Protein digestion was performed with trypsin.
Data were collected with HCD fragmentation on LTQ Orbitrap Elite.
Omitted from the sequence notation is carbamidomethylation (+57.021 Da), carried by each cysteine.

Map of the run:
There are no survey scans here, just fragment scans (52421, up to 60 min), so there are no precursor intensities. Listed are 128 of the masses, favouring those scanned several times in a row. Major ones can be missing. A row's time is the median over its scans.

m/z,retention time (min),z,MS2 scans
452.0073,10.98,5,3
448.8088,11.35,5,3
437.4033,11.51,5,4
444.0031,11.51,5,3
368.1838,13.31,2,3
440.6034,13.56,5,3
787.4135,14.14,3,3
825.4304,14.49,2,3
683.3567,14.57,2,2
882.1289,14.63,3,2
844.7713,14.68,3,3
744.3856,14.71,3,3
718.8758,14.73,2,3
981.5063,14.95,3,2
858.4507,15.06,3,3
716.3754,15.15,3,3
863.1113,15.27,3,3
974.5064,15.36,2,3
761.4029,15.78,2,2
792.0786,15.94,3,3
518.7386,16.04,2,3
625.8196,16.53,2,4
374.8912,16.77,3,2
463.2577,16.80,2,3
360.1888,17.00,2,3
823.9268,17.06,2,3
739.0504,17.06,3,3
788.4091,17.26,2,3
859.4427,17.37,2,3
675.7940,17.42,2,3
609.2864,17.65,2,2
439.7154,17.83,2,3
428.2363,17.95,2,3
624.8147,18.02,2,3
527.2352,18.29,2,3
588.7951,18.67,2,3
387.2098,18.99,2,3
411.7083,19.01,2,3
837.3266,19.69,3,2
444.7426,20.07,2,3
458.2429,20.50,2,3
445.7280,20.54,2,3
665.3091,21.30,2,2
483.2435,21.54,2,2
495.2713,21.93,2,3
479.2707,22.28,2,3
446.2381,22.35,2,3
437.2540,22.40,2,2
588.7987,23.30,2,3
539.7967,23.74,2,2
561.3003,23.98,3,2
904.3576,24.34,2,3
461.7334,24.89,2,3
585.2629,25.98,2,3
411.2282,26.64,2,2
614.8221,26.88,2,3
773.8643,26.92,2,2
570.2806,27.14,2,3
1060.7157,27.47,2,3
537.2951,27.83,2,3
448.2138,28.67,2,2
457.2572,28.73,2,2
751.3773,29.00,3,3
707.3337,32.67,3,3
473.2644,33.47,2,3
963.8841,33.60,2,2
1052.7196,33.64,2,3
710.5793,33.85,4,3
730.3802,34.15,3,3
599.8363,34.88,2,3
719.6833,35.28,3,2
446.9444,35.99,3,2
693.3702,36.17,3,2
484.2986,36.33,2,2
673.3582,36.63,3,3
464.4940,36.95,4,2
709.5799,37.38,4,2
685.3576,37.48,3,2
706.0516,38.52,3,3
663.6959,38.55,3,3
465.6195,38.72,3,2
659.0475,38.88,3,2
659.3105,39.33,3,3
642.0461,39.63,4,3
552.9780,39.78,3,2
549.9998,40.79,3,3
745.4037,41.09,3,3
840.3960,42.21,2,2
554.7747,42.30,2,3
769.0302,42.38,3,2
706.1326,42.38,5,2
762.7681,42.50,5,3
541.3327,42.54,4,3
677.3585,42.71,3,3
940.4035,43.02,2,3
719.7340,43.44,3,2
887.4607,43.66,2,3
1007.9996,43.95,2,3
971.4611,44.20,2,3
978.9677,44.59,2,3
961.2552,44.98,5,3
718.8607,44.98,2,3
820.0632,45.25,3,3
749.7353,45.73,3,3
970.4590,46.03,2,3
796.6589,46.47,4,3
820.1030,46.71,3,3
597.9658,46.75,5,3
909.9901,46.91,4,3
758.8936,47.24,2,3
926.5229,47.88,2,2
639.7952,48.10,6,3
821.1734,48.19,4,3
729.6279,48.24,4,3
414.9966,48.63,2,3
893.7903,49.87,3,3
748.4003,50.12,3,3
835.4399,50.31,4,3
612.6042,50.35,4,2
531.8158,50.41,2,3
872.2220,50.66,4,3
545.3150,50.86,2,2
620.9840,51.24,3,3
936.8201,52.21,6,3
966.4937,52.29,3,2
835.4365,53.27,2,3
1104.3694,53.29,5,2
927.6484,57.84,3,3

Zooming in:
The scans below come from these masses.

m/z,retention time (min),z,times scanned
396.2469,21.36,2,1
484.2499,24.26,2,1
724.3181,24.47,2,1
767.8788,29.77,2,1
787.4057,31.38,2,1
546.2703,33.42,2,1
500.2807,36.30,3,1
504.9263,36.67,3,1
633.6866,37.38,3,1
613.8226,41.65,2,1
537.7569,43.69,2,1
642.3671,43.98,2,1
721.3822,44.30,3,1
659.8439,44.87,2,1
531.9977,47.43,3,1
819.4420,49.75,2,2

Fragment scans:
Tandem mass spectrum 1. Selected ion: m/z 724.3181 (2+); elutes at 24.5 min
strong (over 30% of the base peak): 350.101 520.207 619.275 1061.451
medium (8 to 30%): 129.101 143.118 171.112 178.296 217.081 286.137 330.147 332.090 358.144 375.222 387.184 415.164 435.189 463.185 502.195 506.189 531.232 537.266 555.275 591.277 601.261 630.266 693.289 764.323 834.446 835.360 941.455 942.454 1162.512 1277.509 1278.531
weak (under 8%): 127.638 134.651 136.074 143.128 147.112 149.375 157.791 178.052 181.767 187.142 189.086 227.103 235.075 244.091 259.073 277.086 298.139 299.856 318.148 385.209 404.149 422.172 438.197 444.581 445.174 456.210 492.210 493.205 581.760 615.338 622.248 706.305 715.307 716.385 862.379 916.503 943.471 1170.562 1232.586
Candidates, best first:
1. AVDTPEAAAEACDK, 99%
Ions assigned:
* 147.112 = y1
* 422.172 = y3
* 493.205 = y4
* 622.248 = y5
* 693.289 = y6
* 764.323 = y7
* 835.360 = y8
* 1061.451 = y10
* 531.232 = y10^2
* 1162.512 = y11
* 581.760 = y11^2
* 1277.509 = y12
* 171.112 = b2
* 286.137 = b3
* 387.184 = b4
* 129.101 = y1-18
* 630.266 = y12-18^2
* 143.118 = a2
* 715.307 = p-18^2
* 298.139 = PEA internal

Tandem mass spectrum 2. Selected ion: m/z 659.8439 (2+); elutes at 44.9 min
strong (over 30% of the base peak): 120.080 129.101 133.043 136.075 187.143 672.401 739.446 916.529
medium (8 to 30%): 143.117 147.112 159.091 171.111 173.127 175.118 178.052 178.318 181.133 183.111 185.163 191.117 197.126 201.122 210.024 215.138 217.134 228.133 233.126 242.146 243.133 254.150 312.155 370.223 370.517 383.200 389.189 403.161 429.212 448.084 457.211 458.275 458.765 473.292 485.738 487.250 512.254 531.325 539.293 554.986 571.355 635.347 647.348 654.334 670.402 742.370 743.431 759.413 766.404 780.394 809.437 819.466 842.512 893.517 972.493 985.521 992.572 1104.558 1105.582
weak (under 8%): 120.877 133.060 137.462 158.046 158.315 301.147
Candidates, best first:
1. ELCPFTLPSVR, 99%
Ions assigned:
* 175.118 = y1
* 458.275 = y4
* 571.355 = y5
* 672.401 = y6
* 819.466 = y7
* 916.529 = y8
* 458.765 = y8^2
* 243.133 = b2
* 403.161 = b3
* 215.138 = a2
* 120.080 = immonium F
* 133.043 = immonium C(cam)

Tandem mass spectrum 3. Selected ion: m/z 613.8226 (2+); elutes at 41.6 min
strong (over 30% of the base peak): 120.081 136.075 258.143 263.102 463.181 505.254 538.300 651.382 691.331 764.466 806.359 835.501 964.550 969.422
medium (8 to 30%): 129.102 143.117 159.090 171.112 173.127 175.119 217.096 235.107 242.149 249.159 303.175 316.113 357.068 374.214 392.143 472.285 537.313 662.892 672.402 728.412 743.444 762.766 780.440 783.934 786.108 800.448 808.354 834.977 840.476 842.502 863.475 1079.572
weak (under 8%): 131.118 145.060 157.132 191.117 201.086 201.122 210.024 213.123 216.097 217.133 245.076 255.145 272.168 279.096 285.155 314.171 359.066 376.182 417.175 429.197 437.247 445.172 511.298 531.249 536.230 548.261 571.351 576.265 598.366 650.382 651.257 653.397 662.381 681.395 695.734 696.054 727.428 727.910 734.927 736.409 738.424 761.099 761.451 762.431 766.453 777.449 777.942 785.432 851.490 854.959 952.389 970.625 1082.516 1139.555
Candidates, best first:
1. FDEAIITYVR, 99%
Ions assigned:
* 175.119 = y1
* 437.247 = y3
* 538.300 = y4
* 651.382 = y5
* 764.466 = y6
* 835.501 = y7
* 964.550 = y8
* 1079.572 = y9
* 263.102 = b2
* 392.143 = b3
* 463.181 = b4
* 576.265 = b5
* 445.172 = b4-18
* 235.107 = a2
* 314.171 = EAI internal
* 316.113 = DEA internal
* 429.197 = DEAI internal
* 120.081 = immonium F
* 136.075 = immonium Y

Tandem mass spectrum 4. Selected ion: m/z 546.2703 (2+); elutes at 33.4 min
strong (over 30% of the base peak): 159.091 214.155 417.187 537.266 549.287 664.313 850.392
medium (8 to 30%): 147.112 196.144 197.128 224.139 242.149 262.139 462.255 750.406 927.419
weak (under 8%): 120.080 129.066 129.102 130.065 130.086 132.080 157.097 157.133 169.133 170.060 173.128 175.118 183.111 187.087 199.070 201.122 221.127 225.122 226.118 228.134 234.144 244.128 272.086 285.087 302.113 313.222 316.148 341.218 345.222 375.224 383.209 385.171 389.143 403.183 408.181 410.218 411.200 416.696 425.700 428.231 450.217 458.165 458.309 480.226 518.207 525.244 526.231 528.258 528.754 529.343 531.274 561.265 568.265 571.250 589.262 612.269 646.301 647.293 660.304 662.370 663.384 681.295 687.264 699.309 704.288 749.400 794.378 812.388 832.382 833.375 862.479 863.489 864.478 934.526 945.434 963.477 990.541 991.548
Candidates, best first:
1. QIWDSSLDK, 99%
Ions assigned:
* 147.112 = y1
* 262.139 = y2
* 375.224 = y3
* 462.255 = y4
* 549.287 = y5
* 664.313 = y6
* 850.392 = y7
* 425.700 = y7^2
* 963.477 = y8
* 242.149 = b2
* 428.231 = b3
* 945.434 = b8
* 129.102 = y1-18
* 130.086 = y1-17
* 244.128 = y2-18
* 531.274 = y5-18
* 646.301 = y6-18
* 647.293 = y6-17
* 832.382 = y7-18
* 416.696 = y7-18^2
* 417.187 = y7-17^2
* 224.139 = b2-18
* 225.122 = b2-17
* 410.218 = b3-18
* 411.200 = b3-17
* 525.244 = b4-18
* 526.231 = b4-17
* 699.309 = b6-18
* 812.388 = b7-18
* 927.419 = b8-18
* 214.155 = a2
* 537.266 = p-18^2
* 173.128 = SL-28 internal
* 183.111 = SL-18 internal
* 201.122 = SL internal
* 302.113 = WD internal
* 316.148 = SLD internal
* 389.143 = WDS internal
* 403.183 = DSSL internal
* 159.091 = immonium W
Probable second peptide in the scan: VGALSIVSESK [z=2] - b2 157.097, b3 228.134, y2 234.144, b4 341.218, y4 450.217, y6 662.370, y7 749.400, y10 990.541

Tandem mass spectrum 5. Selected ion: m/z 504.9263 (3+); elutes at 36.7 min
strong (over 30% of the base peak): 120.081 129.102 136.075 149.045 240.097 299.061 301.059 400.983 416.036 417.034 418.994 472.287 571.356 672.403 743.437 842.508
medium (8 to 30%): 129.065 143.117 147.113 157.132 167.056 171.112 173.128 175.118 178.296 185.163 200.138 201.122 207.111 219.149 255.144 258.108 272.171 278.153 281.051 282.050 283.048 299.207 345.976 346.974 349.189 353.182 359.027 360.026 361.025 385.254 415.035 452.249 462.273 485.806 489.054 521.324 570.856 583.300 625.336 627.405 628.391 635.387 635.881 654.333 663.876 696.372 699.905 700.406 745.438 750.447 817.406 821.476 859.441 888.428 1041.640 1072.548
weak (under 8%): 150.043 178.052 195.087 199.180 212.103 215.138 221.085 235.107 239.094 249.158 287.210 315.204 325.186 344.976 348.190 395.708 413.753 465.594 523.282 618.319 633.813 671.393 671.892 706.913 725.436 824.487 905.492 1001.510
Candidates, best first:
1. FVGHAAAYAYLAMK, 99%
Ions assigned:
* 147.113 = y1
* 278.153 = y2
* 349.189 = y3
* 462.273 = y4
* 625.336 = y5
* 696.372 = y6
* 859.441 = y7
* 1001.510 = y9
* 1072.548 = y10
* 633.813 = y12^2
* 583.300 = b6
* 654.333 = b7
* 817.406 = b8
* 888.428 = b9
* 618.319 = b12^2
* 129.102 = y1-18
* 219.149 = a2
* 120.081 = immonium F
* 136.075 = immonium Y

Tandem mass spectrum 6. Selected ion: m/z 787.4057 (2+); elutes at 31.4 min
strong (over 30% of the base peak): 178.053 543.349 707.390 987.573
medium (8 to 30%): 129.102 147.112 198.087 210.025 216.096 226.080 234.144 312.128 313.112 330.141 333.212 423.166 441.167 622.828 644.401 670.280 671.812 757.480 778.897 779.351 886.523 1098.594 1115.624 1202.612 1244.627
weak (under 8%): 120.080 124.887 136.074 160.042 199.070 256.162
Candidates, best first:
1. ENSQQTELTPIVSK, 99%
Ions assigned:
* 147.112 = y1
* 234.144 = y2
* 333.212 = y3
* 543.349 = y5
* 644.401 = y6
* 757.480 = y7
* 886.523 = y8
* 987.573 = y9
* 1115.624 = y10
* 129.102 = y1-18
* 1098.594 = y10-17
* 226.080 = b2-18
* 313.112 = b3-18
* 670.280 = b6-18
* 216.096 = a2
* 778.897 = p-17^2
* 312.128 = NSQ-18 internal
* 330.141 = NSQ internal

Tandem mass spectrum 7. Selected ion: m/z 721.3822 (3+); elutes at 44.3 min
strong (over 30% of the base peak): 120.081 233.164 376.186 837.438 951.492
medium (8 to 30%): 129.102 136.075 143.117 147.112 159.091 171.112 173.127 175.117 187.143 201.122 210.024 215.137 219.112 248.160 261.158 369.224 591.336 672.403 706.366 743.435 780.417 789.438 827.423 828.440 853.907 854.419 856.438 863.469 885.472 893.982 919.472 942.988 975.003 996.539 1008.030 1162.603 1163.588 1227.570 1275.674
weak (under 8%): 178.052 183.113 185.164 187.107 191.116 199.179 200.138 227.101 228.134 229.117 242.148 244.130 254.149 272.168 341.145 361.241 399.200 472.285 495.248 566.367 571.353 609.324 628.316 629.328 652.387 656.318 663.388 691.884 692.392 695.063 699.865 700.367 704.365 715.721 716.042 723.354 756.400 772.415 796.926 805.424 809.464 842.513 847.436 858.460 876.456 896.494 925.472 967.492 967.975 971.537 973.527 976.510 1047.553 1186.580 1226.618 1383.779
Candidates, best first:
1. FLDINGNLIDKNVDTELTK, 99%
Ions assigned:
* 147.112 = y1
* 248.160 = y2
* 361.241 = y3
* 591.336 = y5
* 706.366 = y6
* 805.424 = y7
* 919.472 = y8
* 1047.553 = y9
* 1162.603 = y10
* 1275.674 = y11
* 780.417 = y14^2
* 837.438 = y15^2
* 893.982 = y16^2
* 951.492 = y17^2
* 1008.030 = y18^2
* 261.158 = b2
* 376.186 = b3
* 129.102 = y1-18
* 472.285 = y4-18
* 629.328 = y11-18^2
* 828.440 = y15-18^2
* 885.472 = y16-17^2
* 942.988 = y17-17^2
* 1226.618 = b11-17
* 233.164 = a2
* 715.721 = p-17^3
* 187.143 = LT-28 internal
* 200.138 = IN-28 internal
* 201.122 = LD-28 internal
* 215.137 = LT internal
* 228.134 = IN internal
* 229.117 = LD internal
* 244.130 = DK internal
* 399.200 = INGN internal
* 120.081 = immonium F

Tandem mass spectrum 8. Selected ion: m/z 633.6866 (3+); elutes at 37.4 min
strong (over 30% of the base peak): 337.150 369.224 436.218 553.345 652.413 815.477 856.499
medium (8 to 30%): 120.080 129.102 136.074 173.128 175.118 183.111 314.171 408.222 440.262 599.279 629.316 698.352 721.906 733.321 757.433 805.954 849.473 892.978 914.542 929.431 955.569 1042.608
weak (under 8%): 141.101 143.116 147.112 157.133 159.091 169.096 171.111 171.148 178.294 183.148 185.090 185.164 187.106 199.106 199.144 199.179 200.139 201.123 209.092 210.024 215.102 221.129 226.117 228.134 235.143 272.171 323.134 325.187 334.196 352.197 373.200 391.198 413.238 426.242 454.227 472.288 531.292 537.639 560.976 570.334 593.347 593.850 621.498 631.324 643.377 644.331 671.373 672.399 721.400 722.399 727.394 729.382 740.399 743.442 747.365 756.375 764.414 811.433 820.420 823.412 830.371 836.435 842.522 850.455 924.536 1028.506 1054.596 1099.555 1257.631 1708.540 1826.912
Candidates, best first: no reliable match

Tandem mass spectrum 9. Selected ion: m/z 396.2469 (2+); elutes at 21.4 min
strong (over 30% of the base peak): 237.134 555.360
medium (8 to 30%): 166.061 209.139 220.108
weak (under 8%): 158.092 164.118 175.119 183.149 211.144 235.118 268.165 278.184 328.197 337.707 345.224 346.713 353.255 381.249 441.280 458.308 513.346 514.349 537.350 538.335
Candidates, best first:
1. VHPIGIR, 99%
Ions assigned:
* 175.119 = y1
* 345.224 = y3
* 458.308 = y4
* 555.360 = y5
* 278.184 = y5^2
* 346.713 = y6^2
* 237.134 = b2
* 158.092 = y1-17
* 328.197 = y3-17
* 441.280 = y4-17
* 538.335 = y5-17
* 209.139 = a2
* 183.149 = PI-28 internal
* 211.144 = PI internal
* 235.118 = HP internal
* 268.165 = PIG internal
* 381.249 = PIGI internal

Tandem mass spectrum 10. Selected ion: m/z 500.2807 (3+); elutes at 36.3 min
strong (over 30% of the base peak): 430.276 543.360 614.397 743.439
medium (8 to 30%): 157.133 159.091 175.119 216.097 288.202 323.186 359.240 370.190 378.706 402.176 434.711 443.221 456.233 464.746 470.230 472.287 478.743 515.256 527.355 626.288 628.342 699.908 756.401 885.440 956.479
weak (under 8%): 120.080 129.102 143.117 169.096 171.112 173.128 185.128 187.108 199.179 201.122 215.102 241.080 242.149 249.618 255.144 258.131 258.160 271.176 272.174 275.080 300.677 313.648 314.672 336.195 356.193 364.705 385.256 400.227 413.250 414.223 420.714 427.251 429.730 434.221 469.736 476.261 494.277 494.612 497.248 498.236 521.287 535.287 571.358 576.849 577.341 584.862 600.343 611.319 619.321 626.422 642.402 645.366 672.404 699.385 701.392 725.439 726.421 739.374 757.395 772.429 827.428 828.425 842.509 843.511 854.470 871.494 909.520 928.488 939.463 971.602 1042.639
Candidates, best first:
1. KRDDLQEAIAALR, 99%
Ions assigned:
* 175.119 = y1
* 288.202 = y2
* 359.240 = y3
* 430.276 = y4
* 543.360 = y5
* 614.397 = y6
* 743.439 = y7
* 871.494 = y8
* 400.227 = b3
* 515.256 = b4
* 258.131 = b4^2
* 628.342 = b5
* 314.672 = b5^2
* 756.401 = b6
* 378.706 = b6^2
* 885.440 = b7
* 443.221 = b7^2
* 956.479 = b8
* 478.743 = b8^2
* 535.287 = b9^2
* 271.176 = y2-17
* 413.250 = y4-17
* 726.421 = y7-17
* 854.470 = y8-17
* 427.251 = y8-18^2
* 497.248 = b4-18
* 498.236 = b4-17
* 249.618 = b4-17^2
* 611.319 = b5-17
* 739.374 = b6-17
* 370.190 = b6-17^2
* 434.221 = b7-18^2
* 434.711 = b7-17^2
* 469.736 = b8-18^2
* 470.230 = b8-17^2
* 600.343 = a5
* 928.488 = a8
* 494.277 = p-18^3
* 494.612 = p-17^3
* 157.133 = AI-28 internal
* 185.128 = AI internal
* 242.149 = LQ internal

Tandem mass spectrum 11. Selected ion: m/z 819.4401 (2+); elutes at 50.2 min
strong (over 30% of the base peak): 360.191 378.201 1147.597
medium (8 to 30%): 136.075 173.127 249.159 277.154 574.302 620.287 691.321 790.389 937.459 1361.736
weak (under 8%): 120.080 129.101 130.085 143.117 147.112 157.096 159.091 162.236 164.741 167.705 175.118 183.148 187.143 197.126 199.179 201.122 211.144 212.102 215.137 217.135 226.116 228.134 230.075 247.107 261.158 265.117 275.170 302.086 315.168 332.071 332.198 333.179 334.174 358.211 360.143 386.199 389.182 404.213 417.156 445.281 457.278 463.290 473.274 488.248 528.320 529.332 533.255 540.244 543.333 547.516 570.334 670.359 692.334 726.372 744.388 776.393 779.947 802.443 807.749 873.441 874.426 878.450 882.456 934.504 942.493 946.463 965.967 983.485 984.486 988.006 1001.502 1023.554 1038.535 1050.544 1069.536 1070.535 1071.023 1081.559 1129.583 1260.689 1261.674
Candidates, best first:
1. LYTLPLFVASEEQK, 99%
Ions assigned:
* 147.112 = y1
* 275.170 = y2
* 404.213 = y3
* 533.255 = y4
* 620.287 = y5
* 691.321 = y6
* 790.389 = y7
* 937.459 = y8
* 1050.544 = y9
* 1147.597 = y10
* 574.302 = y10^2
* 1260.689 = y11
* 1361.736 = y12
* 277.154 = b2
* 378.201 = b3
* 129.101 = y1-18
* 130.085 = y1-17
* 386.199 = y3-18
* 1129.583 = y10-18
* 360.191 = b3-18
* 473.274 = b4-18
* 249.159 = a2
* 183.148 = LP-28 internal
* 187.143 = TL-28 internal
* 197.126 = TL-18 internal
* 211.144 = LP internal
* 215.137 = TL internal
* 247.107 = YT-18 internal
* 261.158 = LF internal
* 265.117 = YT internal
* 358.211 = PLF internal
* 457.278 = PLFV internal
* 528.320 = PLFVA internal
* 120.080 = immonium F
* 136.075 = immonium Y

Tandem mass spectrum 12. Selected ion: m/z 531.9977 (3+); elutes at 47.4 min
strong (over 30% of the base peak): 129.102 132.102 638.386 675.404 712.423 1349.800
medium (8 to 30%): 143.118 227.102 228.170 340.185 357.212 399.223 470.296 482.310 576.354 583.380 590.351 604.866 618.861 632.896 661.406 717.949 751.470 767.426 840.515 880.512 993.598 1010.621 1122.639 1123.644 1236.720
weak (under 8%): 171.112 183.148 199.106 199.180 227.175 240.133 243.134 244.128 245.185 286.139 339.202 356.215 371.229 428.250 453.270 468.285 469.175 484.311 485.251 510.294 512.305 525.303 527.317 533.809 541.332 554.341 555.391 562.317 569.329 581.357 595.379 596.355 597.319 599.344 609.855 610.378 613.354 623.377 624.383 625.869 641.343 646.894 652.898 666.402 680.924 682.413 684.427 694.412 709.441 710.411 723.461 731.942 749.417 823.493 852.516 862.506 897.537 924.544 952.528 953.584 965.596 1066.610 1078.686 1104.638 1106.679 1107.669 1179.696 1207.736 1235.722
Candidates, best first:
1. VKELLEKPEILGII, 95%
Ions assigned:
* 132.102 = y1
* 245.185 = y2
* 228.170 = b2
* 357.212 = b3
* 470.296 = b4
* 583.380 = b5
* 712.423 = b6
* 840.515 = b7
* 1066.610 = b9
* 533.809 = b9^2
* 1179.696 = b10
* 590.351 = b10^2
* 646.894 = b11^2
* 1349.800 = b12
* 675.404 = b12^2
* 731.942 = b13^2
* 227.175 = y2-18
* 993.598 = y9-18
* 1106.679 = y10-18
* 1107.669 = y10-17
* 554.341 = y10-17^2
* 339.202 = b3-18
* 340.185 = b3-17
* 453.270 = b4-17
* 694.412 = b6-18
* 823.493 = b7-17
* 638.386 = b11-17^2
* 666.402 = b12-18^2
* 684.427 = a6
* 143.118 = LG-28 internal
* 171.112 = LG internal
* 199.106 = PE-28 internal
* 227.102 = PE internal
* 243.134 = EL internal
* 356.215 = ELL internal
* 371.229 = KEL internal
* 484.311 = KELL internal
* 510.294 = PEILG internal
* 623.377 = PEILGI internal

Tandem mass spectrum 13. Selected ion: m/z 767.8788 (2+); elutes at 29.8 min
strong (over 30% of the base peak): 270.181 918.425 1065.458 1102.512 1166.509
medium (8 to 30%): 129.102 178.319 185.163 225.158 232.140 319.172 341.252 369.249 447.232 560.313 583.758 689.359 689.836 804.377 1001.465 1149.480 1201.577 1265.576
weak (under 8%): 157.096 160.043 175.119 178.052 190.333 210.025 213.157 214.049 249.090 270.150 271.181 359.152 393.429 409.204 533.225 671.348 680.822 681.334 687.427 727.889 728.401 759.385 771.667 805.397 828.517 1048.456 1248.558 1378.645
Candidates, best first:
1. GVLVTM[+15.9949]NDEIQSGR, 99%
Ions assigned:
* 175.119 = y1
* 232.140 = y2
* 319.172 = y3
* 447.232 = y4
* 560.313 = y5
* 689.359 = y6
* 804.377 = y7
* 918.425 = y8
* 1065.458 = y9
* 1166.509 = y10
* 583.758 = y10^2
* 1265.576 = y11
* 689.836 = y12^2
* 157.096 = b2
* 270.181 = b3
* 369.249 = b4
* 671.348 = y6-18
* 1001.465 = y9-64
* 1102.512 = y10-64
* 1149.480 = y10-17
* 1201.577 = y11-64
* 1248.558 = y11-17
* 680.822 = y12-18^2
* 129.102 = a2
* 341.252 = a4
* 185.163 = VL-28 internal
* 213.157 = VL internal
* 249.090 = TM[+15.9949] internal

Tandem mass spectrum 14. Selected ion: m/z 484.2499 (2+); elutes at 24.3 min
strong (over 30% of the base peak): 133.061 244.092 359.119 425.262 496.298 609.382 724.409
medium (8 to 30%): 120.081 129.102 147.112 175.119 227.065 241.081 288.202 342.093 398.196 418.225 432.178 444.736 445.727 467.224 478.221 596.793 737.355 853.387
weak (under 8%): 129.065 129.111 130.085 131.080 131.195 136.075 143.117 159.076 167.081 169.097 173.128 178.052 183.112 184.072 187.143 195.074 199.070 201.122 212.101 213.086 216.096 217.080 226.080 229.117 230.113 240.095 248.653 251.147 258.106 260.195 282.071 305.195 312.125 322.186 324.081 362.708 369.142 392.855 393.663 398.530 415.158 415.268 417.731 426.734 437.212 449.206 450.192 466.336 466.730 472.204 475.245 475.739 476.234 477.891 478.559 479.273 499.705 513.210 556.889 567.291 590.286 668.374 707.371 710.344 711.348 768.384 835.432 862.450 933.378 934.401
Candidates, best first:
1. DQDLAHLR, 99%
Ions assigned:
* 175.119 = y1
* 288.202 = y2
* 425.262 = y3
* 496.298 = y4
* 248.653 = y4^2
* 609.382 = y5
* 305.195 = y5^2
* 724.409 = y6
* 362.708 = y6^2
* 426.734 = y7^2
* 244.092 = b2
* 359.119 = b3
* 472.204 = b4
* 479.273 = y4-17
* 417.731 = y7-18^2
* 418.225 = y7-17^2
* 226.080 = b2-18
* 227.065 = b2-17
* 342.093 = b3-17
* 216.096 = a2
* 475.245 = p-18^2
* 475.739 = p-17^2
* 201.122 = DL-28 internal
* 229.117 = DL internal
* 322.186 = LAH internal
* 437.212 = DLAH internal

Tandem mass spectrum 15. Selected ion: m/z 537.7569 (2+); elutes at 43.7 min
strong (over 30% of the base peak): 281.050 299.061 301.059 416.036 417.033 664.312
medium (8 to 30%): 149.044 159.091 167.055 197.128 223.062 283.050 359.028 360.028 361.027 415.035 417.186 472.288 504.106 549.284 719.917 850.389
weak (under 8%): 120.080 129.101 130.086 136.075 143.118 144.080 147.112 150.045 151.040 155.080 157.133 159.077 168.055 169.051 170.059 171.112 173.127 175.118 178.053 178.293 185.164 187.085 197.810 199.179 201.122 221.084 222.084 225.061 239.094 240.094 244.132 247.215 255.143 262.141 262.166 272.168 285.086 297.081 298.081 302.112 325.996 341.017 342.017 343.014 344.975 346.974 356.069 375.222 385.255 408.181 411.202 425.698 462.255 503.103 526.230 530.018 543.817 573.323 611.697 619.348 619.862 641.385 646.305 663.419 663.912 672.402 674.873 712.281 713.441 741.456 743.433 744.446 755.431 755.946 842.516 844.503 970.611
Relative to scan 4, the neutral mass is about 17.03 Da lighter. Shared peaks include that scan's y1, y2, y3, y4, y5, y6, y7 and y7^2. Shifted by that mass: that scan's b3 to 411.202.
Candidates, best first:
1. [-17.0265]-QIWDSSLDK, 99%
Ions assigned:
* 147.112 = y1
* 262.141 = y2
* 375.222 = y3
* 462.255 = y4
* 549.284 = y5
* 664.312 = y6
* 850.389 = y7
* 425.698 = y7^2
* 411.202 = b3
* 526.230 = b4
* 129.101 = y1-18
* 130.086 = y1-17
* 244.132 = y2-18
* 646.305 = y6-18
* 417.186 = y7-17^2
* 197.128 = a2
* 159.091 = immonium W

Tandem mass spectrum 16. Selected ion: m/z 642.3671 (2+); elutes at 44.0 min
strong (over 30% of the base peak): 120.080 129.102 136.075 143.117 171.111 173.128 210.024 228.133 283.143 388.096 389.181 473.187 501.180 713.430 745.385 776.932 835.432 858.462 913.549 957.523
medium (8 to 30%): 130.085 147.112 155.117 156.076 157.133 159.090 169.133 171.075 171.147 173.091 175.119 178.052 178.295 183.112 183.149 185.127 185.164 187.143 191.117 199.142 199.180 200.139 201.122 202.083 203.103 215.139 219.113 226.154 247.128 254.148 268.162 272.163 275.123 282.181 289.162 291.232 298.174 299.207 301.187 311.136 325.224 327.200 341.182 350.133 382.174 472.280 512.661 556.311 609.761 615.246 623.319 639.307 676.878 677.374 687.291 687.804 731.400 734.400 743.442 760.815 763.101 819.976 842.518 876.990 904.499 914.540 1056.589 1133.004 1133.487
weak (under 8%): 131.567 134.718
Candidates, best first:
1. AGVVVIDELVNR, 90%
Ions assigned:
* 175.119 = y1
* 289.162 = y2
* 745.385 = y6
* 858.462 = y7
* 957.523 = y8
* 1056.589 = y9
* 228.133 = b3
* 327.200 = b4
* 200.139 = a3
* 299.207 = a4

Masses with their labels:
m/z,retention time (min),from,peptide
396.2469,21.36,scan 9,VHPIGIR
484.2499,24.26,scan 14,DQDLAHLR
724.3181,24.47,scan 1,AVDTPEAAAEACDK
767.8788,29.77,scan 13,GVLVTM[+15.9949]NDEIQSGR
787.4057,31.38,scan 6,ENSQQTELTPIVSK
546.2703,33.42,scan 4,QIWDSSLDK
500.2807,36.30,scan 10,KRDDLQEAIAALR
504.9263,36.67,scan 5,FVGHAAAYAYLAMK
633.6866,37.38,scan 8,unassigned
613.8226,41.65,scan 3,FDEAIITYVR
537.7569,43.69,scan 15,[-17.0265]-QIWDSSLDK
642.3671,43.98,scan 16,AGVVVIDELVNR
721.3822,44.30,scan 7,FLDINGNLIDKNVDTELTK
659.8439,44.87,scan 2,ELCPFTLPSVR
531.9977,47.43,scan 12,VKELLEKPEILGII
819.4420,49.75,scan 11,LYTLPLFVASEEQK